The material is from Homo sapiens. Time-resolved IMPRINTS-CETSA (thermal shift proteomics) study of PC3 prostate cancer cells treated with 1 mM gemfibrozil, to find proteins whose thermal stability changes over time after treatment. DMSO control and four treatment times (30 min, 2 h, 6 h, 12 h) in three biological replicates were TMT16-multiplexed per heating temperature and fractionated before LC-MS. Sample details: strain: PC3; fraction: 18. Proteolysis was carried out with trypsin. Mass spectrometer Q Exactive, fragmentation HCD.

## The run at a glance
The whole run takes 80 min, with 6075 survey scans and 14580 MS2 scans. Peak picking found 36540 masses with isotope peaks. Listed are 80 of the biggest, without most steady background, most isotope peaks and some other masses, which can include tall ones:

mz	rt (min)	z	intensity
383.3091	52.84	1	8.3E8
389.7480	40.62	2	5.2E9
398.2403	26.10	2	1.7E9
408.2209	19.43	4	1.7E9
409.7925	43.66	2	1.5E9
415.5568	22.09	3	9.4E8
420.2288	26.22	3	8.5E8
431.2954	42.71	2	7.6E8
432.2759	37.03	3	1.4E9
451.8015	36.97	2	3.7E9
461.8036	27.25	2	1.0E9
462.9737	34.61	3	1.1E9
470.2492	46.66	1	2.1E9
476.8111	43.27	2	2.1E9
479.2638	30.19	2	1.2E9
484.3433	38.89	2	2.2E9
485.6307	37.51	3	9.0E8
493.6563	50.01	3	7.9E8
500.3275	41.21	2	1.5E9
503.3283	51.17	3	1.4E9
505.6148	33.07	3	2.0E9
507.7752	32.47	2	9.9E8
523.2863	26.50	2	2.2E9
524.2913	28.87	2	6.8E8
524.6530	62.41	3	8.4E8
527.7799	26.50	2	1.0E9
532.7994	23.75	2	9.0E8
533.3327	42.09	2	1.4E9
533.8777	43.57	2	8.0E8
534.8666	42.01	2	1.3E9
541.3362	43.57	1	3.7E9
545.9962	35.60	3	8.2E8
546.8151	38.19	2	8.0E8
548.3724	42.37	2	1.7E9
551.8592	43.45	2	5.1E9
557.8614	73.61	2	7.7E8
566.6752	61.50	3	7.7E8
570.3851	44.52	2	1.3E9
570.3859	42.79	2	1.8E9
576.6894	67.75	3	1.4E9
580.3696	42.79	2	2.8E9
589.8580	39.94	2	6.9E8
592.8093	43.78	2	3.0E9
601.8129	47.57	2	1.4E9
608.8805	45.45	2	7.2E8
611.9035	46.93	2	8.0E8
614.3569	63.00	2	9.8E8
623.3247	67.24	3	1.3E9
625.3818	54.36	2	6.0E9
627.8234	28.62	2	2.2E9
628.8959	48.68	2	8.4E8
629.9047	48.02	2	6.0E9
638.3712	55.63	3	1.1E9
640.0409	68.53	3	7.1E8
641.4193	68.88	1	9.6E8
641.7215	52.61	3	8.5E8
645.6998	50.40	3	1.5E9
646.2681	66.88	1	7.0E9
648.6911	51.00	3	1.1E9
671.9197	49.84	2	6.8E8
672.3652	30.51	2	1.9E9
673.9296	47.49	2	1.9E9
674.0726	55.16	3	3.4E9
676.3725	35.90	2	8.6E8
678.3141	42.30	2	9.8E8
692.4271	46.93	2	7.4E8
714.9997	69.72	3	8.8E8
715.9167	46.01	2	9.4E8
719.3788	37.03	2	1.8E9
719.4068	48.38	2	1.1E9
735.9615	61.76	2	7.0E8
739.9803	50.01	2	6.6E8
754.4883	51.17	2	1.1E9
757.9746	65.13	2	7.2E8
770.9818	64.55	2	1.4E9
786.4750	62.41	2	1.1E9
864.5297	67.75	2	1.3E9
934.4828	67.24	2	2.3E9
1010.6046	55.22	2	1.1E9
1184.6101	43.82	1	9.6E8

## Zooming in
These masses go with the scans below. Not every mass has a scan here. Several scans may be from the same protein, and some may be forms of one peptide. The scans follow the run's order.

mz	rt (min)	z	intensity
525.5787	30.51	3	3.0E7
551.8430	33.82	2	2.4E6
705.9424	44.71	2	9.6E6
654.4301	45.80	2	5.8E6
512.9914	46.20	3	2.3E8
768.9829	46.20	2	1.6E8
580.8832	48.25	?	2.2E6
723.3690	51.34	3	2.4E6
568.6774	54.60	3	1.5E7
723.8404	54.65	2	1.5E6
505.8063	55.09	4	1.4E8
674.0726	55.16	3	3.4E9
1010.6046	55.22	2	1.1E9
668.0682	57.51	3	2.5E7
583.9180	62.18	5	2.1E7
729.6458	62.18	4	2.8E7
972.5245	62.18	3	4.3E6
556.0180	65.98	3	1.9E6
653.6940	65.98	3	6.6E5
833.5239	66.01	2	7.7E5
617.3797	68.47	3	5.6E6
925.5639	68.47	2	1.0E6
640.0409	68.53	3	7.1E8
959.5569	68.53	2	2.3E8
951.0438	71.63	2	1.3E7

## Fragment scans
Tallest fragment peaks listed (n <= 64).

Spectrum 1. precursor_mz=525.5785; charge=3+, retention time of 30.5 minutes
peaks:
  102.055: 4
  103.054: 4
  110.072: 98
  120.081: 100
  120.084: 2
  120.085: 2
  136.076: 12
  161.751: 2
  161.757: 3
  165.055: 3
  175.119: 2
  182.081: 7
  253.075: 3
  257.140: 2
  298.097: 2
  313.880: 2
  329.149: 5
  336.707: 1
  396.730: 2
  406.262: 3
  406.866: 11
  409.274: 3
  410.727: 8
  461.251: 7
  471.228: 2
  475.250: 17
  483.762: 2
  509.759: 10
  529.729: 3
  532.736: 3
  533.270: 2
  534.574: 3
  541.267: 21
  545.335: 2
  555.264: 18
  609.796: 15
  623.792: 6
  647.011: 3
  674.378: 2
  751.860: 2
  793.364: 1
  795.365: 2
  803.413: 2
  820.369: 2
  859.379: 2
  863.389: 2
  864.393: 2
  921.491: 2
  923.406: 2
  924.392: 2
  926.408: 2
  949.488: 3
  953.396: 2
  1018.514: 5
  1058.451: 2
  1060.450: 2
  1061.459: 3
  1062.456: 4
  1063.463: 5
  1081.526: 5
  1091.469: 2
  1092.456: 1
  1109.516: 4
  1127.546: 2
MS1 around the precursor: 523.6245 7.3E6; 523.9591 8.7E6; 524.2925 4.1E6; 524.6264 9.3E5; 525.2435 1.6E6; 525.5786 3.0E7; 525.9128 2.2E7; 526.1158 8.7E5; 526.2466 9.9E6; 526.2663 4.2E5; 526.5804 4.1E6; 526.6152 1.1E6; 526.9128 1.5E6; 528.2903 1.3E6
ID: [+304.2071]-TREEEC[+57.0215]HFY (confident)
Fragment ions: y1 = 182.081; y2 = 329.149; b1 = 406.262; b4^2 = 410.727; b5 = 949.488; b5^2 = 475.250; b6 = 1109.516; b6^2 = 555.264; b7^2 = 623.792; b2-17 = 545.335; b3-17 = 674.378; b4-17 = 803.413; a5 = 921.491; a6 = 1081.526; C[+57.0215]H internal = 298.097; E immonium = 102.055; H immonium = 110.072; F immonium = 120.081; Y immonium = 136.076

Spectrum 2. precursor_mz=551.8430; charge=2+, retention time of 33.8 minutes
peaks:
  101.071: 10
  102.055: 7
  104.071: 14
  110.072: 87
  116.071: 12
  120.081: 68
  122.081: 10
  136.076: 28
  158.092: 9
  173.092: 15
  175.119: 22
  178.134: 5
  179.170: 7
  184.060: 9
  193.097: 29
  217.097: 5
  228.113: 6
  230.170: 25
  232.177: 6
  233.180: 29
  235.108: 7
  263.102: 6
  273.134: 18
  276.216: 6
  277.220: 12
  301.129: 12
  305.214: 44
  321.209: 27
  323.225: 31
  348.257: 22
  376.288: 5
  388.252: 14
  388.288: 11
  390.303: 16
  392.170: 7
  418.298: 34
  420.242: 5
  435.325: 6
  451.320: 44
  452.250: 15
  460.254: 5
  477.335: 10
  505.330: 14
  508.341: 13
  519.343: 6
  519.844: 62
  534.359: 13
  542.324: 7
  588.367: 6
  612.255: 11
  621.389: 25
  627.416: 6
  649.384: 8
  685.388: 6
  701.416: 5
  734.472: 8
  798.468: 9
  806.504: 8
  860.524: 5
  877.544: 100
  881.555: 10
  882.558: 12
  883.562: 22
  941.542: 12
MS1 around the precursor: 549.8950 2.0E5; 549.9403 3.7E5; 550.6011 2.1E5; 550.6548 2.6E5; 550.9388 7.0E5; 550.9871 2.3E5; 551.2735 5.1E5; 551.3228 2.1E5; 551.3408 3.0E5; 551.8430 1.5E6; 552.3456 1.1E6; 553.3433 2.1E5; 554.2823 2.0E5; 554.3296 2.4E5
ID: no confident match

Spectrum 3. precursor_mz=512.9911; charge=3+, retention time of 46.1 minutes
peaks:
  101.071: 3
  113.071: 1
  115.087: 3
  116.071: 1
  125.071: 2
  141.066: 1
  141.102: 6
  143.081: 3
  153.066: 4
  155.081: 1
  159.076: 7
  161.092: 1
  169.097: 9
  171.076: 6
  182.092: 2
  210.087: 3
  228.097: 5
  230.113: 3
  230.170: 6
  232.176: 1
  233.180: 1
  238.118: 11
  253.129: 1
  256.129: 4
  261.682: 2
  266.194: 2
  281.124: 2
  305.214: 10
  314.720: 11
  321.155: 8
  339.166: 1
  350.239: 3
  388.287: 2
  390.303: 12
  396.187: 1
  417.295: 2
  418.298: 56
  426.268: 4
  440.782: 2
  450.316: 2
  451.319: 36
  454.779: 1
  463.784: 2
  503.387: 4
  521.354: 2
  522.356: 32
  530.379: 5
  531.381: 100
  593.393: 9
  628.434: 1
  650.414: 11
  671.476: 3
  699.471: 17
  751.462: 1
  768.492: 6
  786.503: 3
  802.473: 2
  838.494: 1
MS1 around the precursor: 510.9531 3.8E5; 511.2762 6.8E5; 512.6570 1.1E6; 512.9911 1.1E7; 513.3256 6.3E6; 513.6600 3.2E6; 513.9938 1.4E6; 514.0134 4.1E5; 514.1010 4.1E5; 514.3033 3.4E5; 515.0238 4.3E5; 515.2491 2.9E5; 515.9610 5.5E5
ID: [+304.2071]-IIPASTGAAK[+304.2071] (confident)
Fragment ions: y1 = 451.319; y2 = 522.356; y2^2 = 261.682; y3 = 593.393; y4 = 650.414; y5 = 751.462; y6 = 838.494; b1 = 418.298; b2 = 531.381; b3 = 628.434; b4 = 699.471; b5 = 786.503; b5-18 = 768.492; a1 = 390.303; a2 = 503.387; a4 = 671.476; AA-28 internal = 115.087; AS-18 internal = 141.066; PA-28 internal = 141.102; AA internal = 143.081; AS internal = 159.076; PA internal = 169.097; TGA internal = 230.113; PAS-18 internal = 238.118; PAS internal = 256.129; tag ion = 305.214

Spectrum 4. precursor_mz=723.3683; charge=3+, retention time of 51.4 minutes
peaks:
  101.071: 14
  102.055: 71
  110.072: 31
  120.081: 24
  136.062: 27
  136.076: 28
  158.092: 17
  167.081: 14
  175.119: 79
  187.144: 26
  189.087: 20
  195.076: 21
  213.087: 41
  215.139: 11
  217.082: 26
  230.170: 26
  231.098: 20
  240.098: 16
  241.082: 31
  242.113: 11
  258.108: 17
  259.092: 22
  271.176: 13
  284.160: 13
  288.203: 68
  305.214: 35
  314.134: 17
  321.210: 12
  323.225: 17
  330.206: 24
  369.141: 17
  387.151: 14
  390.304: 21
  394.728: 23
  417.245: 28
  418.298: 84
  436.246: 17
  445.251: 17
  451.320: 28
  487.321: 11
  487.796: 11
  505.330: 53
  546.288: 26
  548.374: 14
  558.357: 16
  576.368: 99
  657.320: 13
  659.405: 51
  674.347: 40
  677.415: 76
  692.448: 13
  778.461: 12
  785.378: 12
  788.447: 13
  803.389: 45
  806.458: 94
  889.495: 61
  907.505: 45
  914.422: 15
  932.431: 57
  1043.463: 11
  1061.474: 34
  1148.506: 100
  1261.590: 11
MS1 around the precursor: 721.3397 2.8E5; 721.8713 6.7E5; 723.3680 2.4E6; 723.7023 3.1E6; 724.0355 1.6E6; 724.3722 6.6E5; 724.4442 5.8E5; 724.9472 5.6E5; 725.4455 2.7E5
ID: [+304.2071]-ISATETLSEEEQEELR (confident)
Fragment ions: y1 = 175.119; y2 = 288.203; y3 = 417.245; y4 = 546.288; y5 = 674.347; y6 = 803.389; y7 = 932.431; y8 = 1061.474; y9 = 1148.506; y10 = 1261.590; b1 = 418.298; b2 = 505.330; b3 = 576.368; b4 = 677.415; b5 = 806.458; b6 = 907.505; y1-17 = 158.092; y2-17 = 271.176; y5-17 = 657.320; y6-18 = 785.378; y7-18 = 914.422; y8-18 = 1043.463; b2-18 = 487.321; b3-18 = 558.357; b4-18 = 659.405; b5-18 = 788.447; b6-18 = 889.495; a1 = 390.304; a3 = 548.374; a5 = 778.461; TL-28 internal = 187.144; SE-28 internal = 189.087; TE-18 internal = 213.087; TL internal = 215.139; SE internal = 217.082; TE internal = 231.098; EQ-18 internal = 240.098; EE-18 internal = 241.082; EQ internal = 258.108; EE internal = 259.092; EEQ-18 internal = 369.141; EEQ internal = 387.151; Q immonium = 101.071; E immonium = 102.055; tag ion = 305.214

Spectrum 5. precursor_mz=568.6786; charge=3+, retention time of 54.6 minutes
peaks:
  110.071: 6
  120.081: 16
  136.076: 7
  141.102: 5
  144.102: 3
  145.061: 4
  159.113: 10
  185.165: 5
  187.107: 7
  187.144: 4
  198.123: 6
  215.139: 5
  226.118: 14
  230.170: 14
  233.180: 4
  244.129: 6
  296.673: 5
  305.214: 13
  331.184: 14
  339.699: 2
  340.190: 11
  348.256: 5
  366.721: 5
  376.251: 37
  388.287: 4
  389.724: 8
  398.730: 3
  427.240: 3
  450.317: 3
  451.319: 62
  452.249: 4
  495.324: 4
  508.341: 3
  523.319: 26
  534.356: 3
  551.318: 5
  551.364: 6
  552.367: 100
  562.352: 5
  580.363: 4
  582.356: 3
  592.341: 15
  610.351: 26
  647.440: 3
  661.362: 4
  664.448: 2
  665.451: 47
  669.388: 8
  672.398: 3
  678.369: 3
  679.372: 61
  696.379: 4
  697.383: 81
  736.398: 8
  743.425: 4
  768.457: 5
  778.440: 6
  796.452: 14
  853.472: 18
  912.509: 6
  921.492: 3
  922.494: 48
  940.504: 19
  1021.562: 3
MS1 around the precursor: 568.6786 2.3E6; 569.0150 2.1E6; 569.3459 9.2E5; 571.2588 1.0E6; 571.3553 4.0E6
ID: [+304.2071]-AFSSVGSVITK[+304.2071] (confident)
Fragment ions: y1 = 451.319; y2 = 552.367; y3 = 665.451; b1 = 376.251; b2 = 523.319; b3 = 610.351; b4 = 697.383; b5 = 796.452; b6 = 853.472; b7 = 940.504; y2-18 = 534.356; y3-18 = 647.440; b3-18 = 592.341; b4-18 = 679.372; b5-18 = 778.440; b7-18 = 922.494; b8-18 = 1021.562; a1 = 348.256; a2 = 495.324; a3 = 582.356; a4 = 669.388; a5 = 768.457; a7 = 912.509; GS internal = 145.061; SV-28 internal = 159.113; SV internal = 187.107; IT-28 internal = 187.144; IT internal = 215.139; SVG-18 internal = 226.118; SVG internal = 244.129; F immonium = 120.081; tag ion = 305.214

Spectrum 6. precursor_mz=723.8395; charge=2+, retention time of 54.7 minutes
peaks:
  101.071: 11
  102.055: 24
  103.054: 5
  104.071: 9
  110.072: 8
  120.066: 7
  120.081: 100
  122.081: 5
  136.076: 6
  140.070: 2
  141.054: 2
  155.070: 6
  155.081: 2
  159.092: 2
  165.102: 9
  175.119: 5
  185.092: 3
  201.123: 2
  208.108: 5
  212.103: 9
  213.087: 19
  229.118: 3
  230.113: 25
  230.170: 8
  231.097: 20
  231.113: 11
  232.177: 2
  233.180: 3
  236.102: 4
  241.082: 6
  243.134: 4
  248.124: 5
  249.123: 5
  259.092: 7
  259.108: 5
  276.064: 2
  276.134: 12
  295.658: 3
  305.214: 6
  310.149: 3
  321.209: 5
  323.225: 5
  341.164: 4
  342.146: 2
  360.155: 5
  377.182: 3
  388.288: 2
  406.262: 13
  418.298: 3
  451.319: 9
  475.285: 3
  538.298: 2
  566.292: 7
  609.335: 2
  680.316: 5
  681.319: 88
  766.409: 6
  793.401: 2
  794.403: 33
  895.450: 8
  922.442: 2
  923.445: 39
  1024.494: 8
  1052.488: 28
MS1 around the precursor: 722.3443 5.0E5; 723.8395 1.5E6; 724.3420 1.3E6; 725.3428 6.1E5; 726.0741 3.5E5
ID: [+304.2071]-TC[+57.0215]DLEEFQT (confident)
Fragment ions: y1 = 120.066; y2 = 248.124; b1 = 406.262; b2 = 566.292; b3 = 681.319; b4 = 794.403; b5 = 923.445; b6 = 1052.488; y1-18 = 102.055; y2-18 = 230.113; y2-17 = 231.097; y3-18 = 377.182; a2 = 538.298; a4 = 766.409; a5 = 895.450; a6 = 1024.494; DL-28 internal = 201.123; DL internal = 229.118; EE-18 internal = 241.082; LE internal = 243.134; EE internal = 259.092; C[+57.0215]D internal = 276.064; FQ internal = 276.134; Q immonium = 101.071; F immonium = 120.081; tag ion = 305.214

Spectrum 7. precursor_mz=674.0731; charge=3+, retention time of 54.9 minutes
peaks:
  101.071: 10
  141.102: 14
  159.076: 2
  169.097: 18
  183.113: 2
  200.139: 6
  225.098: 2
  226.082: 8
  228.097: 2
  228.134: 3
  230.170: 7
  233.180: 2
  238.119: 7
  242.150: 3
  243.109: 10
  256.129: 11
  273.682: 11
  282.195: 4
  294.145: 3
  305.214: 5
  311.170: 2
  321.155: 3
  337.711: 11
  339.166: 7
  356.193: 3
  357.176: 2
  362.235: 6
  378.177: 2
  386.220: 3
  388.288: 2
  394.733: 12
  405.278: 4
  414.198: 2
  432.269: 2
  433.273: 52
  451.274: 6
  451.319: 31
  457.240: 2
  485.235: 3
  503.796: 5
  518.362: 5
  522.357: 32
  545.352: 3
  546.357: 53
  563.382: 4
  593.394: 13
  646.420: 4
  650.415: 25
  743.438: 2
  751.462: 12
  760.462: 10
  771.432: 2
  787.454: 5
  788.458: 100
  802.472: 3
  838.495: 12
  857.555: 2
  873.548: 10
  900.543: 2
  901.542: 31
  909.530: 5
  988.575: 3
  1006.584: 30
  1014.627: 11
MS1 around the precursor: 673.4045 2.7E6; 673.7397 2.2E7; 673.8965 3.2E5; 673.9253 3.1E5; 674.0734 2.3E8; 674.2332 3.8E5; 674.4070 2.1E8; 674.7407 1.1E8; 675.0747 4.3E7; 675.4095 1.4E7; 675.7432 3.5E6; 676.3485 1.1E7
Against scan 3, the neutral mass is about 483.25 Da heavier. The peaks in common include scan 3's y1, y2, y3, y4, y5 and y6. Moved by the same mass: scan 3's b1 to 901.542 (b6 here), b2 to 1014.627 (b7 here).
ID: [+304.2071]-GALQNIIPASTGAAK[+304.2071] (confident)
Fragment ions: y1 = 451.319; y2 = 522.357; y3 = 593.394; y4 = 650.415; y5 = 751.462; y6 = 838.495; y7 = 909.530; y8 = 1006.584; y8^2 = 503.796; b1 = 362.235; b2 = 433.273; b3 = 546.357; b5 = 788.458; b6 = 901.542; b7 = 1014.627; y8-18 = 988.575; b5-17 = 771.432; a2 = 405.278; a3 = 518.362; a5 = 760.462; a6 = 873.548; PA-28 internal = 141.102; AS internal = 159.076; PA internal = 169.097; NI-28 internal = 200.139; NI internal = 228.134; PAS-18 internal = 238.119; LQ internal = 242.150; QN internal = 243.109; PAS internal = 256.129; LQN internal = 356.193; PAST internal = 357.176; PASTG internal = 414.198; PASTGA internal = 485.235; Q immonium = 101.071; tag ion = 305.214

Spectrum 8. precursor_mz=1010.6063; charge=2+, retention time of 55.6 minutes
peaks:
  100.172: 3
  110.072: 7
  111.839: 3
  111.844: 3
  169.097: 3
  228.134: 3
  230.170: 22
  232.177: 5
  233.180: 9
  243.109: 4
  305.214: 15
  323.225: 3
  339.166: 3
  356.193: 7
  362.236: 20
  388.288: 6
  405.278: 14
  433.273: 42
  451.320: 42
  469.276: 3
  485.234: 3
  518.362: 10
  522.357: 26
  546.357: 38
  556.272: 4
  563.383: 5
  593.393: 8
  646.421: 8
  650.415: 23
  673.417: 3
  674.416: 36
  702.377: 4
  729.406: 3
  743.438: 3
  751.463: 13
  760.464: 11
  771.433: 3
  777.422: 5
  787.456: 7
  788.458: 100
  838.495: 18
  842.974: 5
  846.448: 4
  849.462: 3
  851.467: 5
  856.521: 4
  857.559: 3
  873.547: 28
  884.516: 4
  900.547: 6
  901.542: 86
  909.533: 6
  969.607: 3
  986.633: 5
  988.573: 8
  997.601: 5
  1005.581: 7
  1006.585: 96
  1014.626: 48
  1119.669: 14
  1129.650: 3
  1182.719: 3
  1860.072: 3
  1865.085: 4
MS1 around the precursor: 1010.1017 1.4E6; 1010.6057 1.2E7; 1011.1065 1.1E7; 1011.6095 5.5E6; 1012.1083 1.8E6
Same neutral mass as scan 7, at another charge. Shared peaks include that scan's y1, y2, y3, y4, y5, y6, y7 and y8.
ID: [+304.2071]-GALQNIIPASTGAAK[+304.2071] (confident)
Fragment ions: y1 = 451.320; y2 = 522.357; y3 = 593.393; y4 = 650.415; y5 = 751.463; y6 = 838.495; y7 = 909.533; y8 = 1006.585; y9 = 1119.669; b1 = 362.236; b2 = 433.273; b3 = 546.357; b4 = 674.416; b5 = 788.458; b6 = 901.542; b7 = 1014.626; b9 = 1182.719; y8-18 = 988.573; b5-17 = 771.433; b6-17 = 884.516; b7-17 = 997.601; a2 = 405.278; a3 = 518.362; a4 = 646.421; a5 = 760.464; a6 = 873.547; a7 = 986.633; PA internal = 169.097; NI internal = 228.134; QN internal = 243.109; LQN internal = 356.193; LQNI internal = 469.276; PASTGA internal = 485.234; tag ion = 305.214

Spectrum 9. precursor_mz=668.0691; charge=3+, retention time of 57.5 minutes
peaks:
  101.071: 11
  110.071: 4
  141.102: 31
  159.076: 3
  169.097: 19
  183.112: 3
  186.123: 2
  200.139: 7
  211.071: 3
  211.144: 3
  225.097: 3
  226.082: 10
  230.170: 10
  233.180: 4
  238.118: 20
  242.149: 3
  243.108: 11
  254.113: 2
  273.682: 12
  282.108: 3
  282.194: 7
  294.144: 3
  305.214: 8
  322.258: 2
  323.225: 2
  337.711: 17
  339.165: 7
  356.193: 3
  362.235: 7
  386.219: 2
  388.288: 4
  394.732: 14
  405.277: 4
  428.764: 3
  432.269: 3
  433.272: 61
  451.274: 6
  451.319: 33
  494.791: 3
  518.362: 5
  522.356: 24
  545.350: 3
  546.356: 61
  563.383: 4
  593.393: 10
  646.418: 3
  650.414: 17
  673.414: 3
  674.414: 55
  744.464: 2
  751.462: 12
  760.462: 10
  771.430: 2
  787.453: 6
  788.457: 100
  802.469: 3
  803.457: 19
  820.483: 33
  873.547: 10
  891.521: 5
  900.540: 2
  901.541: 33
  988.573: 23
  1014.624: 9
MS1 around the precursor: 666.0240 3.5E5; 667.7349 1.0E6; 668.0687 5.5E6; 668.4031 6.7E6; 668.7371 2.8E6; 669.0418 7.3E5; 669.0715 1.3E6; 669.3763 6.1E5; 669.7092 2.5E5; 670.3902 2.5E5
Relative to scan 7, the neutral mass is about 18.01 Da lighter. The peaks in common include scan 7's b5, b6, b7, y1, y2, y3, y4 and y5. Shifted by that mass, divided by the ion's charge: that scan's y6 to 820.483, y7 to 891.521, y8 to 988.573, y8^2 to 494.791.
ID: [+304.2071]-GALQNIIPAS[-18.0106]TGAAK[+304.2071] (probable)
Fragment ions: y1 = 451.319; y2 = 522.356; y3 = 593.393; y4 = 650.414; y5 = 751.462; y6 = 820.483; y7 = 891.521; y8 = 988.573; y8^2 = 494.791; b1 = 362.235; b2 = 433.272; b3 = 546.356; b4 = 674.414; b5 = 788.457; b6 = 901.541; b7 = 1014.624; y6-18 = 802.469; y6-17 = 803.457; b5-17 = 771.430; a2 = 405.277; a3 = 518.362; a4 = 646.418; a5 = 760.462; a6 = 873.547; PA-28 internal = 141.102; TG internal = 159.076; PA internal = 169.097; IP internal = 211.144; PAS[-18.0106] internal = 238.118; LQ internal = 242.149; QN internal = 243.108; PAS[-18.0106]T internal = 339.165; LQN internal = 356.193; Q immonium = 101.071; tag ion = 305.214

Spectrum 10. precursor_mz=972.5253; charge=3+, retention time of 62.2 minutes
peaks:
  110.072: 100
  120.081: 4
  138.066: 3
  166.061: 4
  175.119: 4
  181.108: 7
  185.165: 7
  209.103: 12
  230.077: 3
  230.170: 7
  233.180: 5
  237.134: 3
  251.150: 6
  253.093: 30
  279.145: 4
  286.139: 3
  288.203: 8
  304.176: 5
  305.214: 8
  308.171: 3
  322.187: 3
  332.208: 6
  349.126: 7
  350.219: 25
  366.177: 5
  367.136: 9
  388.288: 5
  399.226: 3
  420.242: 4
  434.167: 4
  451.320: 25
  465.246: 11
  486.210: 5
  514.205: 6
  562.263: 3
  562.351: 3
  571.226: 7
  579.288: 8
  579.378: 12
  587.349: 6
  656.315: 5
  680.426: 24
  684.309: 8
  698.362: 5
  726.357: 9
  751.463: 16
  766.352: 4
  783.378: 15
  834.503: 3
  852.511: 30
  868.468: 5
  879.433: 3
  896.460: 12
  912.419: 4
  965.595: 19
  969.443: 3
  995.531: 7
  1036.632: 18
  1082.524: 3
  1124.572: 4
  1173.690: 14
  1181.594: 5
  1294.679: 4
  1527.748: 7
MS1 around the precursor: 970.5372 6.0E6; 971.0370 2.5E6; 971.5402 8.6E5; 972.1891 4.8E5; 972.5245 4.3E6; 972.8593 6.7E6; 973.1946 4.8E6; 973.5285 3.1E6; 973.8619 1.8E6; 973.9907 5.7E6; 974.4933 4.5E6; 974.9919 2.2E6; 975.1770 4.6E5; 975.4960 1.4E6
ID: VIHDNFGIVEGLM[+15.9949]TTVHAITATQK[+304.2071] (confident)
Fragment ions: y1 = 451.320; y2 = 579.378; y3 = 680.426; y4 = 751.463; y5 = 852.511; y6 = 965.595; y7 = 1036.632; y8 = 1173.690; y8^2 = 587.349; b3 = 350.219; b4 = 465.246; b5 = 579.288; b6 = 726.357; b7 = 783.378; b8 = 896.460; b9 = 995.531; b10 = 1124.572; b11 = 1181.594; b12 = 1294.679; y2-17 = 562.351; y5-18 = 834.503; b3-18 = 332.208; b5-17 = 562.263; b7-17 = 766.352; b8-17 = 879.433; a2 = 185.165; a6 = 698.362; a8 = 868.468; HA-28 internal = 181.108; HA internal = 209.103; DN internal = 230.077; VH internal = 237.134; IH internal = 251.150; HD internal = 253.093; VEG internal = 286.139; VHA internal = 308.171; HAI internal = 322.187; IHD internal = 366.177; HDN internal = 367.136; GIVE internal = 399.226; DNFG internal = 434.167; HDNF internal = 514.205; H immonium = 110.072; F immonium = 120.081; tag ion = 305.214

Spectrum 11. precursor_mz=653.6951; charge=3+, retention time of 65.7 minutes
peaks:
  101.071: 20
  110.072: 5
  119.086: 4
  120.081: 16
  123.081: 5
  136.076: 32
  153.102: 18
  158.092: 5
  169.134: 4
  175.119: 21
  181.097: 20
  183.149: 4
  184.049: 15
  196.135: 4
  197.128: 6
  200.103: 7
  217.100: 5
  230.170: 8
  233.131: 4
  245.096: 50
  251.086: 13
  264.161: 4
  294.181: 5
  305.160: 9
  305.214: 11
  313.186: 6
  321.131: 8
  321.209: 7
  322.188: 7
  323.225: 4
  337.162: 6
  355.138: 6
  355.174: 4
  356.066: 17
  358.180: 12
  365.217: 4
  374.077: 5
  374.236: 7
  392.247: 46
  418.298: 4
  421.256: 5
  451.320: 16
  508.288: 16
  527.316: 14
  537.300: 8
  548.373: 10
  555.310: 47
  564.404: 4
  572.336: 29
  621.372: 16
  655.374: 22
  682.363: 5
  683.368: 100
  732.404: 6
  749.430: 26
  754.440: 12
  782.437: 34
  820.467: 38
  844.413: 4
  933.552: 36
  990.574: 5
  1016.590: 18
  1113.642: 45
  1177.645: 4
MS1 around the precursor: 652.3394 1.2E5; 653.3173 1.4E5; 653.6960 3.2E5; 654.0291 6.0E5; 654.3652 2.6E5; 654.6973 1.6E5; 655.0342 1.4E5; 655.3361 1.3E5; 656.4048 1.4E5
ID: [+304.2071]-SYQVPM[+15.9949]LAQLSVFR (confident)
Fragment ions: y1 = 175.119; y2 = 322.188; y3 = 421.256; y4 = 508.288; y5 = 621.372; y6 = 749.430; y7 = 820.467; y8 = 933.552; y10 = 1177.645; b1 = 392.247; b2 = 555.310; b3 = 683.368; b4 = 782.437; y1-17 = 158.092; y2-17 = 305.160; y6-17 = 732.404; y9-64 = 1016.590; y10-64 = 1113.642; b2-18 = 537.300; a2 = 527.316; a3 = 655.374; a4 = 754.440; VP-28 internal = 169.134; VP internal = 197.128; AQ internal = 200.103; PM[+15.9949]-28 internal = 217.100; PM[+15.9949] internal = 245.096; LAQ internal = 313.186; PM[+15.9949]L internal = 358.180; Q immonium = 101.071; F immonium = 120.081; Y immonium = 136.076; tag ion = 305.214

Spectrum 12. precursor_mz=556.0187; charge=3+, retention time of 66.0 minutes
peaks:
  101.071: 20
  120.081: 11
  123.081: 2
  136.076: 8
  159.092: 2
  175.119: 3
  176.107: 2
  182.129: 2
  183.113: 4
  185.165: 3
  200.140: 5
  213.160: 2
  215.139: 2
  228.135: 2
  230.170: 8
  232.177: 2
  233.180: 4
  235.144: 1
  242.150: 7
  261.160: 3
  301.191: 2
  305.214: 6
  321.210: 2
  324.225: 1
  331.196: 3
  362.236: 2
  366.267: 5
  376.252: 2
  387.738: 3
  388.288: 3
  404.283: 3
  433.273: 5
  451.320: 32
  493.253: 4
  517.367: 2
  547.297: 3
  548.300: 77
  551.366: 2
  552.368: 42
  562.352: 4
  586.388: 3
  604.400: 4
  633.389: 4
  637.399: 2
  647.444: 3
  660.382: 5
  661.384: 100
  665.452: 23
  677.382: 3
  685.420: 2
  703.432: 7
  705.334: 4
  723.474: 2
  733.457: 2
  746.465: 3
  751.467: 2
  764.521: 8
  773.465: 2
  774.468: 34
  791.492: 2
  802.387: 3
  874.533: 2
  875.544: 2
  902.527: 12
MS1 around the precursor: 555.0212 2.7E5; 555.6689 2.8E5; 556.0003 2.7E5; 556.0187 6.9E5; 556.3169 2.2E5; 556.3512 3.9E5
ID: [+304.2071]-GADLLQVLTK[+304.2071] (confident)
Fragment ions: y1 = 451.320; y2 = 552.368; y3 = 665.452; y4 = 764.521; b1 = 362.236; b2 = 433.273; b3 = 548.300; b4 = 661.384; b5 = 774.468; b6 = 902.527; y3-18 = 647.444; y3-18^2 = 324.225; y5-17 = 875.544; y7-17^2 = 551.366; a4 = 633.389; a6 = 874.533; VL-28 internal = 185.165; QV-28 internal = 200.140; VL internal = 213.160; LT internal = 215.139; QV internal = 228.135; LQ internal = 242.150; Q immonium = 101.071; tag ion = 305.214

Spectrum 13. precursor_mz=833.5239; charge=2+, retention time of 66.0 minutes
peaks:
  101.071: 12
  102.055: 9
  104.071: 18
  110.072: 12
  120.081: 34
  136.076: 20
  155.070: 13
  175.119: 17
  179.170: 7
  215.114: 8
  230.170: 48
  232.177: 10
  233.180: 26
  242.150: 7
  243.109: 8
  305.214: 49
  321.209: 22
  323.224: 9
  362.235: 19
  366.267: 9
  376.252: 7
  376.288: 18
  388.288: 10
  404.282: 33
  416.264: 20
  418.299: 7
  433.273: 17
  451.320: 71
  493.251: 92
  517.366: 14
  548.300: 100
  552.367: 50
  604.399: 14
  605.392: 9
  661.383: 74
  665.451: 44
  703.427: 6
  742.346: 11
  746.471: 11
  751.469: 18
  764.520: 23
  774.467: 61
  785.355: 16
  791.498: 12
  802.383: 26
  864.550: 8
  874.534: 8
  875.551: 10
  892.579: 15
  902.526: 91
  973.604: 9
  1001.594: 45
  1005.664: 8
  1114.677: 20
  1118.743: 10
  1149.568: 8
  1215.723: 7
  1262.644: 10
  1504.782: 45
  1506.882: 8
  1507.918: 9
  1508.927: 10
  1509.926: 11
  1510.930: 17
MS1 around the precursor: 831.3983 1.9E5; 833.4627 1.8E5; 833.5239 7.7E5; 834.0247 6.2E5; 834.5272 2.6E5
Same neutral mass as scan 12, in a different charge state and at about the same time. The peaks in common include that scan's b3, b4, b5, b6, y1, y2, y3 and y4.
ID: [+304.2071]-GADLLQVLTK[+304.2071] (confident)
Fragment ions: y1 = 451.320; y2 = 552.367; y3 = 665.451; y4 = 764.520; y5 = 892.579; y6 = 1005.664; y7 = 1118.743; b1 = 362.235; b2 = 433.273; b3 = 548.300; b4 = 661.383; b5 = 774.467; b6 = 902.526; b7 = 1001.594; b8 = 1114.677; b9 = 1215.723; y5-17 = 875.551; a5 = 746.471; a6 = 874.534; a7 = 973.604; LQ internal = 242.150; Q immonium = 101.071; tag ion = 305.214

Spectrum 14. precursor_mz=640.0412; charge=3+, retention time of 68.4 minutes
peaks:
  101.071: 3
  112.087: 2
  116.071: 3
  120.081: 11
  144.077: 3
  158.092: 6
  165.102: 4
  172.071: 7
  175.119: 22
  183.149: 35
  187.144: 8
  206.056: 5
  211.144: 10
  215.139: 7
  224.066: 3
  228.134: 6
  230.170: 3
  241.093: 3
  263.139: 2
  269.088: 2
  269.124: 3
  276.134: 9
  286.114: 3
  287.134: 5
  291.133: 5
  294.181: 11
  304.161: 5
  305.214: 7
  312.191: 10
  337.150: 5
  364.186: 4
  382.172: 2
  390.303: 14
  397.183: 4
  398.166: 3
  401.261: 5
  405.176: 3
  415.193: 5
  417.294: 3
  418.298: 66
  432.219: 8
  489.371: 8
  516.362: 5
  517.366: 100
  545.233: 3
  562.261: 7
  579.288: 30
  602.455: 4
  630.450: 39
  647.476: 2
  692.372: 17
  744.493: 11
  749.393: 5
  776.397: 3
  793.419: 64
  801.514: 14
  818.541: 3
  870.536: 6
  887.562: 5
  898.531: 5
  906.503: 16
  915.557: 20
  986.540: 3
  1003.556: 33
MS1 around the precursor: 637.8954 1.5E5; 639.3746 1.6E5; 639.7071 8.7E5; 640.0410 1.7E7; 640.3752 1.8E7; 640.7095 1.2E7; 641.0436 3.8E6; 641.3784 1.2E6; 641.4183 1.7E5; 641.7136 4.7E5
ID: [+304.2071]-LVINGNPITIFQER (confident)
Fragment ions: y1 = 175.119; y2 = 304.161; y3 = 432.219; y4 = 579.288; y5 = 692.372; y6 = 793.419; y7 = 906.503; y8 = 1003.556; b1 = 418.298; b2 = 517.366; b3 = 630.450; b4 = 744.493; b5 = 801.514; b6 = 915.557; y1-17 = 158.092; y2-17 = 287.134; y3-17 = 415.193; y4-17 = 562.261; y6-17 = 776.397; b6-17 = 898.531; a1 = 390.303; a2 = 489.371; a3 = 602.455; a6 = 887.562; NG-28 internal = 144.077; NG internal = 172.071; PI-28 internal = 183.149; IT-28 internal = 187.144; PI internal = 211.144; IT internal = 215.139; IN internal = 228.134; GNP internal = 269.124; FQ internal = 276.134; NGN internal = 286.114; PIT-18 internal = 294.181; PIT internal = 312.191; FQE internal = 405.176; Q immonium = 101.071; R-17 immonium = 112.087; F immonium = 120.081; tag ion = 305.214

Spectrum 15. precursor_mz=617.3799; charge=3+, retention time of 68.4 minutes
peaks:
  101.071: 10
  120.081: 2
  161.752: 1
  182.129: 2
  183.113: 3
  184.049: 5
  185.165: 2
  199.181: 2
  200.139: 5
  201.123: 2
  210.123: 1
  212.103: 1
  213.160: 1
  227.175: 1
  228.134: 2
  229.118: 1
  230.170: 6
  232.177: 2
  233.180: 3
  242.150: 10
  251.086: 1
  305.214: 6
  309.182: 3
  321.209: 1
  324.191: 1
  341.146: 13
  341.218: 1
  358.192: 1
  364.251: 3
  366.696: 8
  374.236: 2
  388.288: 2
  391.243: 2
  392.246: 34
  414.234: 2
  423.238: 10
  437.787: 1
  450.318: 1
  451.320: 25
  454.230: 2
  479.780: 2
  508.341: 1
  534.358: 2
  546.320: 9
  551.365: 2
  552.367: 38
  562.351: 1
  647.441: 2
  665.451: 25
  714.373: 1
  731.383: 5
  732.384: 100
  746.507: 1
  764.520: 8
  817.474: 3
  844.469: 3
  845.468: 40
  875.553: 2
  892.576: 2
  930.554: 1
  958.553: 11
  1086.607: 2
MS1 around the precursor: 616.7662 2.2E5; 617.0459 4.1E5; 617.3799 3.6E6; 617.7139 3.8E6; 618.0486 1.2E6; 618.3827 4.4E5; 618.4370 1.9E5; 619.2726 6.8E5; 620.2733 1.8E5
Compared with scan 12, the neutral mass is about 184.08 Da heavier. Shared peaks include that scan's y1, y2, y3 and y4. Moved by the same mass: scan 12's b1 to 546.320 (b3 here), b3 to 732.384 (b5 here), b4 to 845.468 (b6 here), b5 to 958.553 (b7 here), b6 to 1086.607 (b8 here).
ID: [+304.2071]-SPGADLLQVLTK[+304.2071] (confident)
Fragment ions: y1 = 451.320; y2 = 552.367; y3 = 665.451; y4 = 764.520; y5 = 892.576; b1 = 392.246; b3 = 546.320; b5 = 732.384; b6 = 845.468; b7 = 958.553; b8 = 1086.607; y2-18 = 534.358; y3-18 = 647.441; y4-18 = 746.507; y5-17 = 875.553; y5-18^2 = 437.787; y7-17^2 = 551.365; b5-18 = 714.373; a1 = 364.251; a6 = 817.474; a7 = 930.554; VL-28 internal = 185.165; LL-28 internal = 199.181; QV-28 internal = 200.139; DL-28 internal = 201.123; VL internal = 213.160; LL internal = 227.175; QV internal = 228.134; DL internal = 229.118; LQ internal = 242.150; PGAD internal = 341.146; LQV internal = 341.218; PGADL internal = 454.230; Q immonium = 101.071; tag ion = 305.214

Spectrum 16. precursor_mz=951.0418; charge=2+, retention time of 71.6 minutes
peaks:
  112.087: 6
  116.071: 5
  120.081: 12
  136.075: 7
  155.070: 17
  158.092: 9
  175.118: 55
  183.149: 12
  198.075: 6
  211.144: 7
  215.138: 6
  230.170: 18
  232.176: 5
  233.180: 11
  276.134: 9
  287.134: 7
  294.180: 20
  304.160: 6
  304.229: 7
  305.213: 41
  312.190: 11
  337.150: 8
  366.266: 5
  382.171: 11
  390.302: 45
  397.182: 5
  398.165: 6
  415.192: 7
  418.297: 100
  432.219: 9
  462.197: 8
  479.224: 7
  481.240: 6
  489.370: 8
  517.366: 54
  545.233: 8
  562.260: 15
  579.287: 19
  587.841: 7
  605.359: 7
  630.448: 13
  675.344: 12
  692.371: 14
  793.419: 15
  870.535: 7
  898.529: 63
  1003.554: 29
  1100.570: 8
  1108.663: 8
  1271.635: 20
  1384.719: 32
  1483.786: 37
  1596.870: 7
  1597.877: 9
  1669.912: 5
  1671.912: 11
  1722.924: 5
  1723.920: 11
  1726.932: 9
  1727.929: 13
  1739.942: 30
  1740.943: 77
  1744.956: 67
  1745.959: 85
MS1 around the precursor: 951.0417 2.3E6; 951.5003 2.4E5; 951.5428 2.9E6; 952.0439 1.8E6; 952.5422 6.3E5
ID: [+304.2071]-LVINGN[-17.0265]PITIFQER (possible); alternatively [+304.2071]-LVIN[-17.0265]GNPITIFQER (unlikely)
Fragment ions (best match): y1 = 175.118; y2 = 304.160; y3 = 432.219; y4 = 579.287; y5 = 692.371; y6 = 793.419; y8 = 1003.554; y9 = 1100.570; y11 = 1271.635; y12 = 1384.719; y13 = 1483.786; b1 = 418.297; b2 = 517.366; b3 = 630.448; b6 = 898.529; b8 = 1108.663; y1-17 = 158.092; y2-17 = 287.134; y3-17 = 415.192; y4-17 = 562.260; y5-17 = 675.344; a1 = 390.302; a2 = 489.370; a6 = 870.535; PI-28 internal = 183.149; PI internal = 211.144; IT internal = 215.138; FQ internal = 276.134; PIT-18 internal = 294.180; PIT internal = 312.190; INGN[-17.0265] internal = 382.171; R-17 immonium = 112.087; F immonium = 120.081; tag ion = 305.213

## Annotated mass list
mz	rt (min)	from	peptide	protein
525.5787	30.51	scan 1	[+304.2071]-TREEEC[+57.0215]HFY	PRDX4
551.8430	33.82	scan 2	not assigned	-
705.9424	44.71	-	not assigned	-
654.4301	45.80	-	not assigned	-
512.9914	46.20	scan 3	[+304.2071]-IIPASTGAAK[+304.2071]	GAPDH (or a close relative)
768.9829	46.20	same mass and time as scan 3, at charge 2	[+304.2071]-IIPASTGAAK[+304.2071]	GAPDH (or a close relative)
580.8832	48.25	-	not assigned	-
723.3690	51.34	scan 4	[+304.2071]-ISATETLSEEEQEELR	TPD52
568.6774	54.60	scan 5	[+304.2071]-AFSSVGSVITK[+304.2071]	TPD52
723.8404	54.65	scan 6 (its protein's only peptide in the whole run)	[+304.2071]-TC[+57.0215]DLEEFQT	ELAC2 (rests on one peptide)
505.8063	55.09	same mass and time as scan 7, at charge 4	[+304.2071]-GALQNIIPASTGAAK[+304.2071]	GAPDH
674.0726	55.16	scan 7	[+304.2071]-GALQNIIPASTGAAK[+304.2071]	GAPDH
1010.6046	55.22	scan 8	[+304.2071]-GALQNIIPASTGAAK[+304.2071]	GAPDH
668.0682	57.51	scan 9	[+304.2071]-GALQNIIPAS[-18.0106]TGAAK[+304.2071]	GAPDH
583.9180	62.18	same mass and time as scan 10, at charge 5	VIHDNFGIVEGLM[+15.9949]TTVHAITATQK[+304.2071]	GAPDH
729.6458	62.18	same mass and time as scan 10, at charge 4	VIHDNFGIVEGLM[+15.9949]TTVHAITATQK[+304.2071]	GAPDH
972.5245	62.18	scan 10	VIHDNFGIVEGLM[+15.9949]TTVHAITATQK[+304.2071]	GAPDH
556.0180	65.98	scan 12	[+304.2071]-GADLLQVLTK[+304.2071]	TKFC
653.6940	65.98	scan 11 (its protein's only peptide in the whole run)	[+304.2071]-SYQVPM[+15.9949]LAQLSVFR	SERPINE2 (rests on one peptide)
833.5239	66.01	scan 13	[+304.2071]-GADLLQVLTK[+304.2071]	TKFC
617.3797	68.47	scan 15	[+304.2071]-SPGADLLQVLTK[+304.2071]	TKFC
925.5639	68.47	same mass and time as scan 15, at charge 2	[+304.2071]-SPGADLLQVLTK[+304.2071]	TKFC
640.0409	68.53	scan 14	[+304.2071]-LVINGNPITIFQER	GAPDH
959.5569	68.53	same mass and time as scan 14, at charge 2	[+304.2071]-LVINGNPITIFQER	GAPDH
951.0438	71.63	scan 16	[+304.2071]-LVINGN[-17.0265]PITIFQER (only a guess)	GAPDH, if the peptide is right

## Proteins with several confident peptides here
- Scans 3, 7, 8, 9, 10 and 14: 4 peptides of Glyceraldehyde-3-phosphate dehydrogenase (GAPDH, P04406). These scans cover residues 67-80, 163-186 and 201-215 of its 335 residues. 1 of the peptides could also come from a close relative. Scan 16 may belong here too.
- Scans 4 and 5: 2 peptides of Tumor protein D52 (TPD52, P55327). These scans cover residues 65-80 and 153-163 of its 224 residues.
- Scans 12, 13 and 15: 2 peptides of Triokinase/FMN cyclase (TKFC, Q3LXA3). These scans cover residues 511-522 of its 575 residues.